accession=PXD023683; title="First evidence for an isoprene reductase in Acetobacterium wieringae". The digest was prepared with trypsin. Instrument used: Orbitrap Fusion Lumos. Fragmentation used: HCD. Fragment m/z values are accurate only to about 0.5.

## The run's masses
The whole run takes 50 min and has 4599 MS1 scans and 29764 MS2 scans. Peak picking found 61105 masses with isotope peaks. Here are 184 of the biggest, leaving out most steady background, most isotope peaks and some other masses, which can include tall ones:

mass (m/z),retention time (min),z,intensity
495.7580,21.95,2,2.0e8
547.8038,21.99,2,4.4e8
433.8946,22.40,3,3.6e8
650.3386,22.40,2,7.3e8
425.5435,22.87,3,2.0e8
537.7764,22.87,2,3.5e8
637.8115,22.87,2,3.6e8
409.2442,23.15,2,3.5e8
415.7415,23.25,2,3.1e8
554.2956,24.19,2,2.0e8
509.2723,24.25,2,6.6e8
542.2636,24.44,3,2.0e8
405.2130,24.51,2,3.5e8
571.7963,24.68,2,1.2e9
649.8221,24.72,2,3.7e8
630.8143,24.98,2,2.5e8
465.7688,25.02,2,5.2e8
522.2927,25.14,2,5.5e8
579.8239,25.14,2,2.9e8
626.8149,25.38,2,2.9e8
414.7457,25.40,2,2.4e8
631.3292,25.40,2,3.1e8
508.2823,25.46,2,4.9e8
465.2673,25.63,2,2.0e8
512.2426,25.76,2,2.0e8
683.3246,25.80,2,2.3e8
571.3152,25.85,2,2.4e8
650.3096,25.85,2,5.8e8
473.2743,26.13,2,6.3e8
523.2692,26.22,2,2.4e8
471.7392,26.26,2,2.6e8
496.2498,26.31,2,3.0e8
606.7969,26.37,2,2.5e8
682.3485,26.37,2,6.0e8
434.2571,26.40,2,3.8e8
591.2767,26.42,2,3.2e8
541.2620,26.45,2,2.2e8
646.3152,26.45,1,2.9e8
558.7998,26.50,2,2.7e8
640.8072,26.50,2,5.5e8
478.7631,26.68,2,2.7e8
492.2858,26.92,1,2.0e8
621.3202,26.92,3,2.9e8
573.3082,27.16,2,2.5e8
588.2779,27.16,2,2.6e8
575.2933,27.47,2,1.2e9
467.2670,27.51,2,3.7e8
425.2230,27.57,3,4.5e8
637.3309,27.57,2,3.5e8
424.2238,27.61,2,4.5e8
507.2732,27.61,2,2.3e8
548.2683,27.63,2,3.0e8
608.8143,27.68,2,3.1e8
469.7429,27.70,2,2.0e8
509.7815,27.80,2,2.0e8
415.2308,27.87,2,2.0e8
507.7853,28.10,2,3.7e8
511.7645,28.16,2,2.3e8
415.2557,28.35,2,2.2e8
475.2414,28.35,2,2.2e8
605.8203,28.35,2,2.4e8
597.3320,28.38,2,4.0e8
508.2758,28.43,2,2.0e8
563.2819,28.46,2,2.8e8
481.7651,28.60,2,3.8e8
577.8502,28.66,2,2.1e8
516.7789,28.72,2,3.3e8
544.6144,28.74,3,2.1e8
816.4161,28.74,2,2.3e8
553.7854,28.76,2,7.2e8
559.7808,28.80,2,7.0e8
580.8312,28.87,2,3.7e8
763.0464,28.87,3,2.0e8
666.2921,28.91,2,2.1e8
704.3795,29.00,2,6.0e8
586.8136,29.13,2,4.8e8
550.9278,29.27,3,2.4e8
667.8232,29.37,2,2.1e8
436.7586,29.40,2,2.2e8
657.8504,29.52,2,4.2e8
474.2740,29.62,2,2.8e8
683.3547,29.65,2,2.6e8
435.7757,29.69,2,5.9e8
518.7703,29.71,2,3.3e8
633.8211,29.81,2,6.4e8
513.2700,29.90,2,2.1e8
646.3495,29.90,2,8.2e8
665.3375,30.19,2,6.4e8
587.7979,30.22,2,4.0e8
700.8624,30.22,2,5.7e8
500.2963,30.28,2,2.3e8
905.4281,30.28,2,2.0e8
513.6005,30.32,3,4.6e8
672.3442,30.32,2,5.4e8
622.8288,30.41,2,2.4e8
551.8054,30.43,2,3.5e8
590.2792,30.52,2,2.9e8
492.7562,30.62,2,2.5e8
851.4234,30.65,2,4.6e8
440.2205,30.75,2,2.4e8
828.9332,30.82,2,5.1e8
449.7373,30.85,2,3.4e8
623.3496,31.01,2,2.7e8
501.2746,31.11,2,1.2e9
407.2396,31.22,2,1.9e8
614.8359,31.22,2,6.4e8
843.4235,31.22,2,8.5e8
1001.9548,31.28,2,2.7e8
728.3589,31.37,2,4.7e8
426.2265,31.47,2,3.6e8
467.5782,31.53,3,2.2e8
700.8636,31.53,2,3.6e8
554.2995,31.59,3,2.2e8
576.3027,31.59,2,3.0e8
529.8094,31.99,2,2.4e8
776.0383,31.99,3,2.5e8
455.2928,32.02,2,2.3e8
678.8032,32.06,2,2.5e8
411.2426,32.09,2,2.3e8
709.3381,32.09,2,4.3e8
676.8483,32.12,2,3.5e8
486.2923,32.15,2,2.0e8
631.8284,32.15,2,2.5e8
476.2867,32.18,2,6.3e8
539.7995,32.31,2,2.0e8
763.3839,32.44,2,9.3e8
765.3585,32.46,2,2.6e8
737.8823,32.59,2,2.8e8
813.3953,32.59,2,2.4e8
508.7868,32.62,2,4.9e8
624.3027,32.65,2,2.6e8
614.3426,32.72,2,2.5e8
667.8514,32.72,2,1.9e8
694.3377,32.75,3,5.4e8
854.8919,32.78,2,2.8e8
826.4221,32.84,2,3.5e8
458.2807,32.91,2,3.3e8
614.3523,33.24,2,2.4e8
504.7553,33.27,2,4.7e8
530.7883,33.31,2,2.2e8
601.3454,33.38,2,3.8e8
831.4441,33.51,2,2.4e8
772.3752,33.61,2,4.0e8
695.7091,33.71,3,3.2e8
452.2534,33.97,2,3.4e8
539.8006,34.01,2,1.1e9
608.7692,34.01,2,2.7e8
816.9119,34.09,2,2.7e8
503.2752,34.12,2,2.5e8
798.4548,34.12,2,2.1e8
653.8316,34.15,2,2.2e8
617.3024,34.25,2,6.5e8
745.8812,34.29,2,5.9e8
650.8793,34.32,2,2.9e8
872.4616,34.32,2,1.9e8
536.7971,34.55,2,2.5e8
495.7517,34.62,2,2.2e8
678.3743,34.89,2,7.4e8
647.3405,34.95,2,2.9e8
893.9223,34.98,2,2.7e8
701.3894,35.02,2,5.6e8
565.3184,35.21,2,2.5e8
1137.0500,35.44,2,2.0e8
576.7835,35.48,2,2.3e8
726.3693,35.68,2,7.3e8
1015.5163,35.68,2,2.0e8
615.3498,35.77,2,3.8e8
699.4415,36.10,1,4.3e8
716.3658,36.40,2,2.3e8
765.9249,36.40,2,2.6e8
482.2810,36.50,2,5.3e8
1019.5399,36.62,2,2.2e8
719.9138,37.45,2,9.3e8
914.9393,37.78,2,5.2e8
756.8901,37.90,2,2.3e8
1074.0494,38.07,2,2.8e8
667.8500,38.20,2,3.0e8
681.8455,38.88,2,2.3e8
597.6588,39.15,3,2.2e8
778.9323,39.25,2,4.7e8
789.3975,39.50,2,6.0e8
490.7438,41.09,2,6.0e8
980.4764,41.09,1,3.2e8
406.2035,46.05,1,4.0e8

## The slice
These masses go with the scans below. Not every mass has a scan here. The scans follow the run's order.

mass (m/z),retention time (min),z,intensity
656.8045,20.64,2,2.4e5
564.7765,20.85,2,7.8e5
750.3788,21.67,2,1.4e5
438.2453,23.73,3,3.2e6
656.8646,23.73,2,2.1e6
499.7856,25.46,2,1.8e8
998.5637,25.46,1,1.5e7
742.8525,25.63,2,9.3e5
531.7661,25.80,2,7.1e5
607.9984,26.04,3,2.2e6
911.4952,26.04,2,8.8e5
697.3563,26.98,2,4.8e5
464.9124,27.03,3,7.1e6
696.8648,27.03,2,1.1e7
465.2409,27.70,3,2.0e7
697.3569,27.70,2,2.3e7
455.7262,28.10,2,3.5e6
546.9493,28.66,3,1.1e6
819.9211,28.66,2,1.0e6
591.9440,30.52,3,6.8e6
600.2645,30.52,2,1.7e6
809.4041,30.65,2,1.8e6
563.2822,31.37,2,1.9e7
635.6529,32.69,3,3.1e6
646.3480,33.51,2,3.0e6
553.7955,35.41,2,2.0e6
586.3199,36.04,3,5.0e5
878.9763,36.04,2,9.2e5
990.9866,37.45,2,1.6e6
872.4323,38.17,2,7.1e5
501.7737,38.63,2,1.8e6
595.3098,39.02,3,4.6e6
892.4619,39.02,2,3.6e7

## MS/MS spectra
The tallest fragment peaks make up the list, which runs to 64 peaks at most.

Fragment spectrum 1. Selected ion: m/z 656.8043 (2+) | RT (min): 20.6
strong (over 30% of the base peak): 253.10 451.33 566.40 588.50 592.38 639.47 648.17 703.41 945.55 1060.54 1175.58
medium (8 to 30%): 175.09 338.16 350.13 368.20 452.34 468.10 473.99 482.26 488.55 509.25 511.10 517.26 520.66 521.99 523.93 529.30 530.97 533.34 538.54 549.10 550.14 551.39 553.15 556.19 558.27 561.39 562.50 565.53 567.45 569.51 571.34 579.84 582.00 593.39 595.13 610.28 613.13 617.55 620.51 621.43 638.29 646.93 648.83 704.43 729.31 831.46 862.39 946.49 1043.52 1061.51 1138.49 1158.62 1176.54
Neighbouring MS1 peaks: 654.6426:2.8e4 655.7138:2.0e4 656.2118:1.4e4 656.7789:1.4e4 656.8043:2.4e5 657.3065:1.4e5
Putative IDs:
* HDDNKHDLYR (prob. 99%)
Marked peaks:
y1	175.09
y2	338.16
y3	451.33
y4	566.40
y5	703.41
y6	831.46
y7	945.55
y8	1060.54
y8^2	530.97
y9	1175.58
y9^2	588.50
b2	253.10
b3	368.20
b4	482.26
b5	610.28
b7	862.39
b9	1138.49
y8-NH3	1043.52
b3-H2O	350.13
b5-H2O	592.38
b6-H2O	729.31
precursor-H2O^2	648.17
y3 iso1	452.34
y4 iso1	567.45
y5 iso1	704.43
y7 iso1	946.49
y8 iso1	1061.51
y9 iso1	1176.54

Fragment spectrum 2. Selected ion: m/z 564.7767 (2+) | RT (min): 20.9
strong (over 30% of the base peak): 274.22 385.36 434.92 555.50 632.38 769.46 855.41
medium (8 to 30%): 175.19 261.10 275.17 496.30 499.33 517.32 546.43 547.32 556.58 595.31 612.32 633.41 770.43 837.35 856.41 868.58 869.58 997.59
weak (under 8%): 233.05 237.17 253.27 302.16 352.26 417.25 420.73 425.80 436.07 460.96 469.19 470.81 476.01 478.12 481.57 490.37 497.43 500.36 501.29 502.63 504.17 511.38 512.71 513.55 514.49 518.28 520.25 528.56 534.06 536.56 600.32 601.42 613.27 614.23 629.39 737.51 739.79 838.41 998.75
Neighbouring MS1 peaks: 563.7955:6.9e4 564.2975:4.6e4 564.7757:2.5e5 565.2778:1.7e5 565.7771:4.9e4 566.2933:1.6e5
Putative IDs:
* MEVHDKDVR (prob. 99%)
Marked peaks:
y1	175.19
y2	274.22
y4	517.32
y5	632.38
y6	769.46
y6^2	385.36
y7	868.58
y7^2	434.92
y8	997.59
b2	261.10
b5	612.32
b7	855.41
b7-H2O	837.35
a2	233.05
y4-H2O or y8^2	499.33
precursor-H2O^2	555.50
y5 iso1	633.41
y6 iso1	770.43
b7 iso1	856.41
y7 iso1	869.58
y8 iso1	998.75

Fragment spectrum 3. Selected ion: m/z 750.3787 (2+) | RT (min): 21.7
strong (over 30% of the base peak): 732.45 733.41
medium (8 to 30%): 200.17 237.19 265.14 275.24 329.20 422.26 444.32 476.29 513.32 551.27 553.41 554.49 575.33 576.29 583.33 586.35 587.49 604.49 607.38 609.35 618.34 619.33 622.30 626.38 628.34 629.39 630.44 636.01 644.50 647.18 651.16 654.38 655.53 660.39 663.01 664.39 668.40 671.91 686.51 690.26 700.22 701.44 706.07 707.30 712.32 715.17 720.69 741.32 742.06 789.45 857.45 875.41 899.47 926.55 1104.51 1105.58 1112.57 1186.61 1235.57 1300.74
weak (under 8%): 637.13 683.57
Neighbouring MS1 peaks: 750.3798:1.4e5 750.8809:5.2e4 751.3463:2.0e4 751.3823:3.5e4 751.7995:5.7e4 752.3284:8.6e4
Putative IDs:
* AQNGTEAQAGKPAEK (prob. 99%)
Marked peaks:
y4	444.32
y6	629.39
y7	700.22
y9	899.47
y12	1186.61
y13	1300.74
b2	200.17
y3-H2O	329.20
y7-NH3	683.57
b6-H2O	583.33
precursor-H2O^2	741.32
y6 iso1	630.44

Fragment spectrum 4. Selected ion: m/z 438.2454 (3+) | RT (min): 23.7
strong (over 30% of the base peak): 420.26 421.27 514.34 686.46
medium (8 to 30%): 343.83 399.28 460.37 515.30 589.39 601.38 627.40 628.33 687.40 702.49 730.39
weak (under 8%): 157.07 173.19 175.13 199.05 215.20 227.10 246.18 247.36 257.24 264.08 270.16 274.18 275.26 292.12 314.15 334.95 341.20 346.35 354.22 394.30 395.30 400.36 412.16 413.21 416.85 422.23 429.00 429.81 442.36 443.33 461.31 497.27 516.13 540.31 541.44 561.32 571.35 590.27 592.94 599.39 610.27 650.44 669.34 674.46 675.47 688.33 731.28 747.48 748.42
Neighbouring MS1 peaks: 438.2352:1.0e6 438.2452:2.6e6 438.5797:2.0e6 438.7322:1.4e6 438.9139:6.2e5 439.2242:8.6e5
Putative IDs:
* RLEDLPENAKK (prob. 99%)
Marked peaks:
y3	346.35
y4	460.37
y5	589.39
y6	686.46
y6^2	343.83
b2	270.16
b3	399.28
b4	514.34
b5	627.40
y4-H2O	442.36
y4-NH3	443.33
b4-NH3	497.27
y4 iso1	461.31
b4 iso1	515.30
y5 iso1	590.27
b5 iso1	628.33
y6 iso1	687.40

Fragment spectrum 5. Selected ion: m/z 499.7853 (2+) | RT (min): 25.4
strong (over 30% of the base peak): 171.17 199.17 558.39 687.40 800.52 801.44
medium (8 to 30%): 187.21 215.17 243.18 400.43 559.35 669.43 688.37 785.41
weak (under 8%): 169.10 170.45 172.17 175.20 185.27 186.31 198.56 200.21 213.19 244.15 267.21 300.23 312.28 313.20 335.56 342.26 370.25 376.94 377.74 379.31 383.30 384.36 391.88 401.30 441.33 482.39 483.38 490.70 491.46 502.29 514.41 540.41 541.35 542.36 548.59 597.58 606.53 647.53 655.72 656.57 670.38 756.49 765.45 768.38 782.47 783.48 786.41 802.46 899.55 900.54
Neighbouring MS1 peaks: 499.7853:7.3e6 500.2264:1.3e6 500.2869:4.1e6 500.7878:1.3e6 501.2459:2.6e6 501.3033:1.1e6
Putative IDs:
* VVIEGTPQR (prob. 99%)
Marked peaks:
y1	175.20
y3	400.43
y5	558.39
y6	687.40
y7	800.52
y8	899.55
b2	199.17
b3	312.28
b4	441.33
y3-NH3	383.30
y5-H2O	540.41
y6-H2O	669.43
y7-H2O	782.47
a2	171.17
y3-NH3 iso1	384.36
y3 iso1	401.30
y5 iso1	559.35
y6 iso1	688.37
y7 iso1	801.44
y8 iso1	900.54

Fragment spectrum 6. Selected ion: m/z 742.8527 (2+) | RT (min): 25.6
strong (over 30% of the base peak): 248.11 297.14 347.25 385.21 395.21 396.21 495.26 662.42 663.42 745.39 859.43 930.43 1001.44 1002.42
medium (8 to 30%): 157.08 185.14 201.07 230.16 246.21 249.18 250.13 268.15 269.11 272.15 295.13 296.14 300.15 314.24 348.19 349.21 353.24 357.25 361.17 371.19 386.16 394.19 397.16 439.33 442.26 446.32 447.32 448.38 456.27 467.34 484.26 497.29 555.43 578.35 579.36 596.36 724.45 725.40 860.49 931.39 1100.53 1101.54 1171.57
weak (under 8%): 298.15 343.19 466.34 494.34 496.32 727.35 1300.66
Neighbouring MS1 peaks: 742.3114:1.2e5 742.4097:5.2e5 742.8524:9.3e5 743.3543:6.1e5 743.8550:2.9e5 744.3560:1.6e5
Putative IDs:
* LAEAVAADPGNDDAR (prob. 99%)
Marked peaks:
y2	246.21
y3	361.17
y8	859.43
y9	930.43
y10	1001.44
y11	1100.53
y12	1171.57
y13	1300.66
b2	185.14
b3	314.24
b4	385.21
b5	484.26
b6	555.43
y3-H2O	343.19
y7-NH3	727.35
b5-H2O	466.34
a4	357.25
a5	456.27
a2 or y1-H2O	157.08
b4 iso1	386.16
y8 iso1	860.49
y9 iso1	931.39
y10 iso1	1002.42
y11 iso1	1101.54

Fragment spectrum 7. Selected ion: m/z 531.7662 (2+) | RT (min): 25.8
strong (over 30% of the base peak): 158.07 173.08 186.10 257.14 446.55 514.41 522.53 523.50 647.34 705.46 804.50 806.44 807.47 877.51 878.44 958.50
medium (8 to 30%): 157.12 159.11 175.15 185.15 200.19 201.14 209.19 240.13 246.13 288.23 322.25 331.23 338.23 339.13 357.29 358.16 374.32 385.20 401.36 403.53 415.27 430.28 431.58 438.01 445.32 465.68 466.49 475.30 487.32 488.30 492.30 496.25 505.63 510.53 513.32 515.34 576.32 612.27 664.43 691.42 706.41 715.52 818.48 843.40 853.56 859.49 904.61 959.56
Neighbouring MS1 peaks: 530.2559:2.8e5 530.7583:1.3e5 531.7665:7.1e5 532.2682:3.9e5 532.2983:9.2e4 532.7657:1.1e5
Putative IDs:
* NAATEMAQVK (prob. 99%)
Marked peaks:
y2	246.13
y3	374.32
y4	445.32
y5	576.32
y6	705.46
y7	806.44
y8	877.51
b2	186.10
b3	257.14
b4	358.16
b5	487.32
y3-NH3	357.29
y8-H2O	859.49
b3-NH3	240.13
a2	158.07
precursor-H2O^2	522.53
y6 iso1	706.41
y7 iso1	807.47
y8 iso1	878.44

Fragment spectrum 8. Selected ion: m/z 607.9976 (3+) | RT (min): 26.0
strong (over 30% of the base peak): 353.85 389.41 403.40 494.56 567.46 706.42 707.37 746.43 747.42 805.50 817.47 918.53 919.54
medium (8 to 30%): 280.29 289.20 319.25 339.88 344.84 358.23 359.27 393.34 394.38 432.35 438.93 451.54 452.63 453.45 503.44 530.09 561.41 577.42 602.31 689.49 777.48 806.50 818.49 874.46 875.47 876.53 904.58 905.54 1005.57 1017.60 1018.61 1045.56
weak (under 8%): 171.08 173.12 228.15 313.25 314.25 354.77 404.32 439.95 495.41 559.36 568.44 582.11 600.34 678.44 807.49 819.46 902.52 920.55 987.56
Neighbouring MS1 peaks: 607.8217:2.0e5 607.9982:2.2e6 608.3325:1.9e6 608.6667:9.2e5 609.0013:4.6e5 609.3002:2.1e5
Putative IDs:
* VRHPSEVVTAGQEITAK (prob. 99%)
Marked peaks:
y3	319.25
y4	432.35
y5	561.41
y6	689.49
y7	746.43
y8	817.47
y9	918.53
y10	1017.60
b3	393.34
b5	577.42
b5^2	289.20
b6	706.42
b6^2	353.85
b7	805.50
b7^2	403.40
b8	904.58
b9	1005.57
b9^2	503.44
b11^2	567.46
b9-H2O	987.56
b9-H2O^2	494.56
a2	228.15
a6	678.44
a7	777.48
precursor-H2O^3	602.31
b6 iso1	707.37
y7 iso1	747.42
b7 iso1	806.50
y8 iso1	818.49
b8 iso1	905.54
y9 iso1	919.54
y10 iso1	1018.61

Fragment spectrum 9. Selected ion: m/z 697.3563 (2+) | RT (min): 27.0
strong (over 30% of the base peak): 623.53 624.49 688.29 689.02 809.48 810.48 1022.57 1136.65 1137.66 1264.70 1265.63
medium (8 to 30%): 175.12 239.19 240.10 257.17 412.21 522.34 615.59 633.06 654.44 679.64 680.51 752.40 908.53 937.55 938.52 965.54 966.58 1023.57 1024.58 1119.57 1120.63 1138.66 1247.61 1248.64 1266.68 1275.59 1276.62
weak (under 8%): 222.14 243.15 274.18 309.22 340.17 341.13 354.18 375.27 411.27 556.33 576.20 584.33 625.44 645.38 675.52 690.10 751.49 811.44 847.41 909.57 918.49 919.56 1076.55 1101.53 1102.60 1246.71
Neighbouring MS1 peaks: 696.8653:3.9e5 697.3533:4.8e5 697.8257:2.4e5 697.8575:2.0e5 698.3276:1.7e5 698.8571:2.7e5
Putative IDs:
* KQN[Deamidated]GGVGETFTVR (prob. 90%)
Marked peaks:
y1	175.12
y2	274.18
y3	375.27
y4	522.34
y5	623.53
y6	752.40
y7	809.48
y8	908.53
y9	965.54
y10	1022.57
y12	1265.63
b2	257.17
y11-H2O	1119.57
y12-H2O	1247.61
b2-H2O	239.19
b2-NH3	240.10
b3-H2O	354.18
b4-H2O	411.27
b4-NH3	412.21
b11-H2O	1102.60
precursor-H2O^2	688.29
y7 iso1	810.48
y8 iso1	909.57
y9 iso1	966.58
y10 iso1	1023.57
y12 iso1	1266.68

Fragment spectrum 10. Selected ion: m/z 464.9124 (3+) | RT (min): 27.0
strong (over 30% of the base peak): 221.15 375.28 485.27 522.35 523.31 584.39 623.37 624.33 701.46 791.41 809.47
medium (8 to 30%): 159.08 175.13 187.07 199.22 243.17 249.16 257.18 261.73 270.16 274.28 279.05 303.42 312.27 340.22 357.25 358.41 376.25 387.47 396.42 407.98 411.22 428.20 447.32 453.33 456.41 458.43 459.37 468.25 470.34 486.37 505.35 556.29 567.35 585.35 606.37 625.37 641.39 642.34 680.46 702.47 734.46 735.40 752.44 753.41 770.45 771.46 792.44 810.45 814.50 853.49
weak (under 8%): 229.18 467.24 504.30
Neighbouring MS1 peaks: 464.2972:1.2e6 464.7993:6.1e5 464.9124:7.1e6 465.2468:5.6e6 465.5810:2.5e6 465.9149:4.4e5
Compared with scan 9, the neutral mass is about 0.98 Da lighter. The peaks in common include that scan's b2, y1, y2, y3, y4, y5, y6 and y7.
Putative IDs:
* KQNGGVGETFTVR (prob. 99%)
Marked peaks:
y1	175.13
y2	274.28
y3	375.28
y4	522.35
y4^2	261.73
y5	623.37
y6	752.44
y7	809.47
b2	257.18
b4	428.20
b5	485.27
b5^2	243.17
b6	584.39
b7	641.39
b8	770.45
y3-H2O	357.25
y4-H2O	504.30
y4-NH3	505.35
y5-NH3	606.37
b4-NH3	411.22
b5-H2O	467.24
b5-NH3	468.25
b9-H2O	853.49
a2	229.18
y5^2 or b7-H2O^2	312.27
y3 iso1	376.25
b5 iso1	486.37
y4 iso1	523.31
b6 iso1	585.35
y5 iso1	624.33
b7 iso1	642.34
b8 iso1	771.46
y7 iso1	810.45

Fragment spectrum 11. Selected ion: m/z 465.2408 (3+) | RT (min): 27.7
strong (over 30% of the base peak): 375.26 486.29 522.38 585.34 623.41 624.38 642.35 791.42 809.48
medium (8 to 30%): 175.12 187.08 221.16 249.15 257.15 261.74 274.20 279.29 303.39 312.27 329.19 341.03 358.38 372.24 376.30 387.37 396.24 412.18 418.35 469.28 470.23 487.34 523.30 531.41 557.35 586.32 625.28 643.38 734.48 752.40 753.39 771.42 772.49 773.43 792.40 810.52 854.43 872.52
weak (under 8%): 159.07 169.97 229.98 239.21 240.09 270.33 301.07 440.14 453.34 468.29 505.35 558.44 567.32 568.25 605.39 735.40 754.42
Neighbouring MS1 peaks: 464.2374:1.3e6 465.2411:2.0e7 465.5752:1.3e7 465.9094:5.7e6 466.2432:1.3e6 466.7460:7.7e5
Same neutral mass as scan 9, in a different charge state. The peaks in common include that scan's b2, y1, y2, y3, y4, y5, y6 and y7.
Putative IDs:
* KQN[Deamidated]GGVGETFTVR (prob. 95%)
Marked peaks:
y1	175.12
y2	274.20
y3	375.26
y4	522.38
y4^2	261.74
y5	623.41
y5^2	312.27
y6	752.40
y7	809.48
b2	257.15
b3	372.24
b5	486.29
b6	585.34
b7	642.35
b8	771.42
b9	872.52
y4-NH3	505.35
y5-H2O	605.39
b2-H2O	239.21
b4-NH3	412.18
b5-H2O	468.29
b5-NH3	469.28
b6-H2O	567.32
b9-H2O	854.43
y3 iso1	376.30
b5 iso1	487.34
y4 iso1	523.30
b6 iso1	586.32
y5 iso1	624.38
b7 iso1	643.38
b8 iso1	772.49
y7 iso1	810.52

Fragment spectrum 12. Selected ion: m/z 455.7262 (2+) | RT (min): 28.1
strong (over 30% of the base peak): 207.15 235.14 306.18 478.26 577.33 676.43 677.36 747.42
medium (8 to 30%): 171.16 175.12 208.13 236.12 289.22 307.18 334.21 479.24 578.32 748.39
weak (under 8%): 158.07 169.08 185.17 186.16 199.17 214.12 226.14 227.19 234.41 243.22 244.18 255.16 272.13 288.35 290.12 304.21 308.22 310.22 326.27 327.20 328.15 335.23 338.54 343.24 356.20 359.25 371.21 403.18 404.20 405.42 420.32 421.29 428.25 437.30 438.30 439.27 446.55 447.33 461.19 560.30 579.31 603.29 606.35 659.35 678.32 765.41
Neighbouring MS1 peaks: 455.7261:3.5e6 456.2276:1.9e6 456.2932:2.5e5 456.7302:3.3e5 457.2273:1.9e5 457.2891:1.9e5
Putative IDs:
* YAVVGDMR (prob. 99%)
Marked peaks:
y1	175.12
y3	421.29
y4	478.26
y5	577.33
y6	676.43
y7	747.42
b2	235.14
b3	334.21
y3-H2O	403.18
y4-NH3	461.19
y5-NH3	560.30
y6-NH3	659.35
a2	207.15
y2-NH3 or y5^2	289.22
y2 or a3	306.18
y4 iso1	479.24
y5 iso1	578.32
y6 iso1	677.36
y7 iso1	748.39

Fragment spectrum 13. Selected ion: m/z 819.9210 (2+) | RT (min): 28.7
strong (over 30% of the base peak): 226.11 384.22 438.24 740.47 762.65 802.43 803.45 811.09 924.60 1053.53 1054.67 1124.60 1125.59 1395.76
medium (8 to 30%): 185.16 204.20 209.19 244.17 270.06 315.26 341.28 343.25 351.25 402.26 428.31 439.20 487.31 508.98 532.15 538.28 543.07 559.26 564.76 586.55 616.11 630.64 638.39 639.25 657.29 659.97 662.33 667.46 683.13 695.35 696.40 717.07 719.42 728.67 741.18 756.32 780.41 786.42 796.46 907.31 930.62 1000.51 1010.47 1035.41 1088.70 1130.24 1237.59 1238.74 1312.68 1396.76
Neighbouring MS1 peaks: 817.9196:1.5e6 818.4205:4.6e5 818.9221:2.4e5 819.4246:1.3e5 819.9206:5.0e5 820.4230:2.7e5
Putative IDs:
* DKGTLAEQTGTVSFGK (prob. 99%)
Marked peaks:
y2	204.20
y3	351.25
y4	438.24
y6	638.39
y7	695.35
y8	796.46
y9	924.60
y10	1053.53
y11	1124.60
y12	1237.59
y14	1395.76
y15^2	762.65
b2	244.17
b4	402.26
b2-H2O	226.11
b4-H2O	384.22
a5	487.31
precursor-H2O^2	811.09
y4 iso1	439.20
y11 iso1	1125.59
y12 iso1	1238.74
y14 iso1	1396.76

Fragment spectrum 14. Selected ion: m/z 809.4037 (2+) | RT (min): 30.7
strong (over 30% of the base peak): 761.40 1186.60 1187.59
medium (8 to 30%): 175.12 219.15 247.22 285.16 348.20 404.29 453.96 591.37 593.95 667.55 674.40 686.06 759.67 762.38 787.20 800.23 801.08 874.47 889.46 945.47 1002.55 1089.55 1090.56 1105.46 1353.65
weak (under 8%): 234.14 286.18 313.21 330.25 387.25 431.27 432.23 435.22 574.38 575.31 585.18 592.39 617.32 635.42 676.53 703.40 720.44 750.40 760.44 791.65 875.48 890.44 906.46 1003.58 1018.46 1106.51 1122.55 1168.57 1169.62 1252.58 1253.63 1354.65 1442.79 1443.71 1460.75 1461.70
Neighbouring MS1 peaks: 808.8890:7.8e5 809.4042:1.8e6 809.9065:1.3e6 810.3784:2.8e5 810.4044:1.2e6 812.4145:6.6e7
Putative IDs:
* LGNFPSQLSGGEQQR (prob. 99%)
Marked peaks:
y1	175.12
y3	431.27
y5	617.32
y6	674.40
y7	761.40
y8	874.47
y9	1002.55
y10	1089.55
y11	1186.60
y11^2	593.95
y12^2	667.55
b3	285.16
b4	432.23
b14	1443.71
y11-H2O	1168.57
a4	404.29
precursor-H2O^2	800.23
y7 iso1	762.38
y8 iso1	875.48
y9 iso1	1003.58
y10 iso1	1090.56

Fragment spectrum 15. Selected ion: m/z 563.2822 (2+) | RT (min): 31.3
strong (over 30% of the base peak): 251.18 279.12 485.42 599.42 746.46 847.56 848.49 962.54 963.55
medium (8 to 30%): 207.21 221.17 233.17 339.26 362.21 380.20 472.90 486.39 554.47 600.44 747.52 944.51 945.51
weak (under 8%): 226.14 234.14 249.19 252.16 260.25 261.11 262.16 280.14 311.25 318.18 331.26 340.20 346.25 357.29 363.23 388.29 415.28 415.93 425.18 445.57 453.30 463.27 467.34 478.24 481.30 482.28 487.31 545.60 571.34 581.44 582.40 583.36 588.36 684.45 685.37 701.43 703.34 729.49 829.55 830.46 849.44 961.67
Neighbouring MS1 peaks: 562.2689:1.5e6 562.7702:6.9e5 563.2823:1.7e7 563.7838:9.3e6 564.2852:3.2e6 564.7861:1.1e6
Putative IDs:
* YDTFNPGALK (prob. 99%)
Marked peaks:
y2	260.25
y3	331.26
y4	388.29
y5	485.42
y6	599.42
y7	746.46
y8	847.56
y9	962.54
b2	279.12
b3	380.20
y5-H2O	467.34
y6-H2O	581.44
y6-NH3	582.40
y7-NH3	729.49
y8-H2O	829.55
y8-NH3	830.46
y9-H2O	944.51
y9-H2O^2	472.90
b3-H2O	362.21
a2	251.18
precursor-H2O^2	554.47
y5 iso1	486.39
y6 iso1	600.44
y7 iso1	747.52
y8 iso1	848.49
y9 iso1	963.55

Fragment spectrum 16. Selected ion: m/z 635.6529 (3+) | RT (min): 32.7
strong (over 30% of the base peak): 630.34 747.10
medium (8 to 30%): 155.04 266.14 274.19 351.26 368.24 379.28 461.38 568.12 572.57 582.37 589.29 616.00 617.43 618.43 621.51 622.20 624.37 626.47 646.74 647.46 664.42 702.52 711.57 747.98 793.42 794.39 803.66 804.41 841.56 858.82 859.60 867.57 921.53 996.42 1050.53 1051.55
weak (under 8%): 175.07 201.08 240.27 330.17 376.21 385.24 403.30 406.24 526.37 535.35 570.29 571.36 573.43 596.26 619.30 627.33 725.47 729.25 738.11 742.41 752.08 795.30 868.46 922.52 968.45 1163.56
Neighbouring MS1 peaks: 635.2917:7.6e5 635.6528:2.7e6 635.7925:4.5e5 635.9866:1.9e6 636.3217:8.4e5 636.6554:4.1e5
Putative IDs:
* ADLMKSTYQELVDHVR (prob. 65%)
* other (prob. 35%)
Marked peaks:
y1	175.07
y2	274.19
y4	526.37
y7	867.57
y10^2	630.34
y12^2	738.11
y13^2	803.66
b7	747.10
y10-H2O^2	621.51
a4	403.30
a6	618.43
y7 iso1	868.46

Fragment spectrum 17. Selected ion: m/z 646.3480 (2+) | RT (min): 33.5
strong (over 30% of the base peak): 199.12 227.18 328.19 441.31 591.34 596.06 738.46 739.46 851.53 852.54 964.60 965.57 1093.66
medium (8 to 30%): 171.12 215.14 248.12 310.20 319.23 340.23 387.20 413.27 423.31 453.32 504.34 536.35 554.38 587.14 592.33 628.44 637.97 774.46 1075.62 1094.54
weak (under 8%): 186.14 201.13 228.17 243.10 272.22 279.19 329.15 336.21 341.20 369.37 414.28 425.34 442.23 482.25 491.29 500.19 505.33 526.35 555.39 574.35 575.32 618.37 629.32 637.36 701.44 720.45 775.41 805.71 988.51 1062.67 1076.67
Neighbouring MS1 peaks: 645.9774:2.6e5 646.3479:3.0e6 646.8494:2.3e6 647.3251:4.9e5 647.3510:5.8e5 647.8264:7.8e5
Putative IDs:
* TPELLFSGQATK (prob. 99%)
Marked peaks:
y2	248.12
y3	319.23
y5	504.34
y6	591.34
y7	738.46
y8	851.53
y9	964.60
y10	1093.66
y11^2	596.06
b2	199.12
b3	328.19
b4	441.31
b5	554.38
b6	701.44
y6-NH3	574.35
y7-H2O	720.45
y10-H2O	1075.62
b3-H2O	310.20
b4-H2O	423.31
b5-H2O	536.35
a2	171.12
a4	413.27
a5	526.35
precursor-H2O^2	637.36
b4 iso1	442.23
y5 iso1	505.33
b5 iso1	555.39
y6 iso1	592.33
y7 iso1	739.46
y8 iso1	852.54
y9 iso1	965.57
y10 iso1	1094.54

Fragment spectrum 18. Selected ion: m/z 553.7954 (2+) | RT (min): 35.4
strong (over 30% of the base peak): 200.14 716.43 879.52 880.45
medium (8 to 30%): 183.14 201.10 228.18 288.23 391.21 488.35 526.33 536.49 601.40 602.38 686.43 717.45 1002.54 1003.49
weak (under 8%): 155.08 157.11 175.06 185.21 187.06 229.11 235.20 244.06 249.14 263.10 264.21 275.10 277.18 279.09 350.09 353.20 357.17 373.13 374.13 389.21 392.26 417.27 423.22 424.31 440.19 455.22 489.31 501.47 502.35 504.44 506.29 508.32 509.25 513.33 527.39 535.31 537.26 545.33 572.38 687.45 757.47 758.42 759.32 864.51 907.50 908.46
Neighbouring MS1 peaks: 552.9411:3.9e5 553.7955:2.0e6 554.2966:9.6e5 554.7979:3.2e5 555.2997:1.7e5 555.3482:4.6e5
Putative IDs:
* NLYDIAELR (prob. 99%)
Marked peaks:
y1	175.06
y2	288.23
y3	417.27
y4	488.35
y5	601.40
y6	716.43
y7	879.52
b2	228.18
b3	391.21
b4	506.29
y1-H2O	157.11
b3-H2O	373.13
b3-NH3	374.13
a2	200.14
y5 iso1	602.38
y6 iso1	717.45
y7 iso1	880.45

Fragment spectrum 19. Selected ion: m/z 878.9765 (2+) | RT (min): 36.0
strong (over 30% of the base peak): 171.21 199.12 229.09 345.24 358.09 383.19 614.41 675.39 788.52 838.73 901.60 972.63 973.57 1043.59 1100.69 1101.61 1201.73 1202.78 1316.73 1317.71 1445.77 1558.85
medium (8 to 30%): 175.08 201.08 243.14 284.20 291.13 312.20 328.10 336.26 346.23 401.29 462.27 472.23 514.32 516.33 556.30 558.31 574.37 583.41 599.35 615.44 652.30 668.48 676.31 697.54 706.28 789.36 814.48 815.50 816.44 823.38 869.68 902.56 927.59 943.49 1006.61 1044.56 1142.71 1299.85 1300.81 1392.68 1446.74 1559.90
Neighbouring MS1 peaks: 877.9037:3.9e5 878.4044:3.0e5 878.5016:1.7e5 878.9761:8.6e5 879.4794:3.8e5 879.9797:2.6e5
Putative IDs:
* VVLEDTGAALLTNDAVR (prob. 99%)
Marked peaks:
y1	175.08
y3	345.24
y5	574.37
y6	675.39
y7	788.52
y8	901.60
y9	972.63
y10	1043.59
y11	1100.69
y12	1201.73
y13	1316.73
y14	1445.77
y15	1558.85
b2	199.12
b3	312.20
b5	556.30
a2	171.21
a3	284.20
y6 iso1	676.31
y7 iso1	789.36
y8 iso1	902.56
y9 iso1	973.57
y10 iso1	1044.56
y11 iso1	1101.61
y12 iso1	1202.78
y13 iso1	1317.71
y14 iso1	1446.74
y15 iso1	1559.90

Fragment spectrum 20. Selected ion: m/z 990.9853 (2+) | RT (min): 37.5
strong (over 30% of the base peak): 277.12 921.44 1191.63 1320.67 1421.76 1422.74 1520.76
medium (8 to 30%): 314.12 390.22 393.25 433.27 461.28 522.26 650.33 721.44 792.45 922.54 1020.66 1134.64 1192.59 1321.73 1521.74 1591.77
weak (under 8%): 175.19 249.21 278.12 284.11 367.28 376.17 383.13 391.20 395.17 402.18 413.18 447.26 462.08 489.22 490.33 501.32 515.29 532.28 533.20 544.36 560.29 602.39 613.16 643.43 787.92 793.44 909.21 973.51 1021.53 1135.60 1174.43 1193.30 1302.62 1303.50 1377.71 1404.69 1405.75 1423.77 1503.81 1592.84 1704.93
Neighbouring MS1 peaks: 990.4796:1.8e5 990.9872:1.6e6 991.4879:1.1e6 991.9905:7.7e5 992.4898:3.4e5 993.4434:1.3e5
Putative IDs:
* FELAVTEGNVEAAQEAFR (prob. 99%)
Marked peaks:
y1	175.19
y3	393.25
y4	522.26
y5	650.33
y6	721.44
y7	792.45
y8	921.44
y9	1020.66
y10	1134.64
y11	1191.63
y12	1320.67
y13	1421.76
y14	1520.76
y15	1591.77
y16	1704.93
b2	277.12
b3	390.22
b4	461.28
b5	560.29
y3-NH3	376.17
y12-H2O	1302.62
y13-NH3	1404.69
y14-NH3	1503.81
b6-H2O	643.43
a2	249.21
a4	433.27
a5	532.28
b3 iso1	391.20
b4 iso1	462.08
y7 iso1	793.44
y8 iso1	922.54
y9 iso1	1021.53
y10 iso1	1135.60
y11 iso1	1192.59
y12-H2O iso1	1303.50
y12 iso1	1321.73
y13-NH3 iso1	1405.75
y13 iso1	1422.74
y14 iso1	1521.74
y15 iso1	1592.84

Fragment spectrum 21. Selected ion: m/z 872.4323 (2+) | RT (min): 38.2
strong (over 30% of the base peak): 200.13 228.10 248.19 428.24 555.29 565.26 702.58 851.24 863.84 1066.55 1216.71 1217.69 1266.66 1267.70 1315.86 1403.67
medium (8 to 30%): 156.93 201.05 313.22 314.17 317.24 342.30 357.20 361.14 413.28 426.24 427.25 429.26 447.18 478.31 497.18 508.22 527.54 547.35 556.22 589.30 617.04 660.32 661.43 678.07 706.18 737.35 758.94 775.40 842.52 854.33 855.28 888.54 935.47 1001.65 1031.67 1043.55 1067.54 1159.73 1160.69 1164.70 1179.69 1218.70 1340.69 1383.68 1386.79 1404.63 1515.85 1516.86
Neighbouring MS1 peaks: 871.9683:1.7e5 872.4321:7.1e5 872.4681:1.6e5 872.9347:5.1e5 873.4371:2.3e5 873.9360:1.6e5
Putative IDs:
* [Carbamyl]-LALHSIMENTDDITK (prob. 80%)
* other (prob. 20%)
Marked peaks:
y2	248.19
y3	361.14
y8	935.47
y9	1066.55
y10	1179.69
y11	1266.66
y12	1403.67
y12^2	702.58
y13^2	758.94
b1	156.93
b2	228.10
b4	478.31
b5	565.26
b12	1383.68
b5-H2O	547.35
b6-H2O	660.32
a2	200.13
a3	313.22
precursor-H2O^2	863.84
y9 iso1	1067.54
y11 iso1	1267.70
y12 iso1	1404.63

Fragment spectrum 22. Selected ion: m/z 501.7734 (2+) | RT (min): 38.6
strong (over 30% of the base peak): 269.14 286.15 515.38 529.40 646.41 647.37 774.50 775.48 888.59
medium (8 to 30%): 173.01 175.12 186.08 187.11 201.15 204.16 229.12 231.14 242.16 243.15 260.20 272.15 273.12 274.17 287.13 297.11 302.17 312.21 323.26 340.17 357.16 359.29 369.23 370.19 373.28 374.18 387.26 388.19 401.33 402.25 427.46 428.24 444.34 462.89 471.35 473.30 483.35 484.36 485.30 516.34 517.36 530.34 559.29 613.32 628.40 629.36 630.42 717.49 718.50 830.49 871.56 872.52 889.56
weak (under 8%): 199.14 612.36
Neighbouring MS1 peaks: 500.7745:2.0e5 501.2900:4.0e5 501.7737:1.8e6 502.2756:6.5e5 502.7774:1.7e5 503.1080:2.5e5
Putative IDs:
* [Carbamyl]-ANGAMAALLK (prob. 80%)
* other (prob. 20%)
Marked peaks:
y2	260.20
y3	373.28
y4	444.34
y5	515.38
y6	646.41
y7	717.49
y7^2	359.29
y8	774.50
y9	888.59
b2	229.12
b3	286.15
b4	357.16
b6	559.29
y2-NH3	243.15
b3-NH3	269.14
b4-NH3	340.17
b7-H2O	612.36
a2	201.15
y5 iso1	516.34
y6 iso1	647.37
y7 iso1	718.50
y8 iso1	775.48
y9 iso1	889.56

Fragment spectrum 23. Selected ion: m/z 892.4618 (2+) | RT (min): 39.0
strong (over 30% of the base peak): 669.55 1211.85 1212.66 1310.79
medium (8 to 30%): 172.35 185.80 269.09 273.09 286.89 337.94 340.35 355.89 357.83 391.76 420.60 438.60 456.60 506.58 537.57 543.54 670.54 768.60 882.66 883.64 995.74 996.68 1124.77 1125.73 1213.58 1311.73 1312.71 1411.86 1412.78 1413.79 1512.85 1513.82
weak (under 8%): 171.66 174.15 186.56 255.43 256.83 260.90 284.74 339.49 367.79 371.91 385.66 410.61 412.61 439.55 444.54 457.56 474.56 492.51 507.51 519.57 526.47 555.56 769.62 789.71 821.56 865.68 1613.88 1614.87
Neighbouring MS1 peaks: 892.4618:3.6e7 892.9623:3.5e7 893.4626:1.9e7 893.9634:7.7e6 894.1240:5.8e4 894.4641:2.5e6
Putative IDs:
* VATTTVSELNVYDMLK (prob. 99%)
Marked peaks:
y4	506.58
y5	669.55
y6	768.60
y7	882.66
y8	995.74
y9	1124.77
y10	1211.85
y11	1310.79
y12	1411.86
y13	1512.85
y14	1613.88
b5	474.56
b8	789.71
y7-NH3	865.68
b6-H2O	555.56
y4 iso1	507.51
y5 iso1	670.54
y6 iso1	769.62
y8 iso1	996.68
y9 iso1	1125.73
y10 iso1	1212.66
y11 iso1	1311.73
y12 iso1	1412.78
y13 iso1	1513.82
y14 iso1	1614.87

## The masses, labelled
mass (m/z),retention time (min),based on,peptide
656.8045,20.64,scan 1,HDDNKHDLYR
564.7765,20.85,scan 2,MEVHDKDVR
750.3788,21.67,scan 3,AQNGTEAQAGKPAEK
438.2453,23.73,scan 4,RLEDLPENAKK
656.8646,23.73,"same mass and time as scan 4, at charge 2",RLEDLPENAKK
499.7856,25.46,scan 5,VVIEGTPQR
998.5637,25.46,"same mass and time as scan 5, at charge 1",VVIEGTPQR
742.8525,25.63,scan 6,LAEAVAADPGNDDAR
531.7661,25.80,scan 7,NAATEMAQVK
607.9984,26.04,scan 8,VRHPSEVVTAGQEITAK
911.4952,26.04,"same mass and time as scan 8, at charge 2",VRHPSEVVTAGQEITAK
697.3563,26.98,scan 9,KQN[Deamidated]GGVGETFTVR
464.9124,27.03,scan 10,KQNGGVGETFTVR
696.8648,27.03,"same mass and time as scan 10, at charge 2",KQNGGVGETFTVR
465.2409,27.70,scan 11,KQN[Deamidated]GGVGETFTVR
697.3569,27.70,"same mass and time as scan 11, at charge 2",KQN[Deamidated]GGVGETFTVR
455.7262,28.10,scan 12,YAVVGDMR
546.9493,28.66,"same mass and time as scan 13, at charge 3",DKGTLAEQTGTVSFGK
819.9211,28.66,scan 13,DKGTLAEQTGTVSFGK
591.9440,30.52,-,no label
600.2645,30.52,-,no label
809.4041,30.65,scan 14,LGNFPSQLSGGEQQR
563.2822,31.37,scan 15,YDTFNPGALK
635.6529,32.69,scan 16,ADLMKSTYQELVDHVR (uncertain)
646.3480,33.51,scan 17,TPELLFSGQATK
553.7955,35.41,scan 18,NLYDIAELR
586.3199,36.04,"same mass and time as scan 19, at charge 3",VVLEDTGAALLTNDAVR
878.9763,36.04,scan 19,VVLEDTGAALLTNDAVR
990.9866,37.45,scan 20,FELAVTEGNVEAAQEAFR
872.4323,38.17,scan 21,[Carbamyl]-LALHSIMENTDDITK (uncertain)
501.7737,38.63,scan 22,[Carbamyl]-ANGAMAALLK (uncertain)
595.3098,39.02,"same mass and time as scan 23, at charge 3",VATTTVSELNVYDMLK
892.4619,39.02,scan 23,VATTTVSELNVYDMLK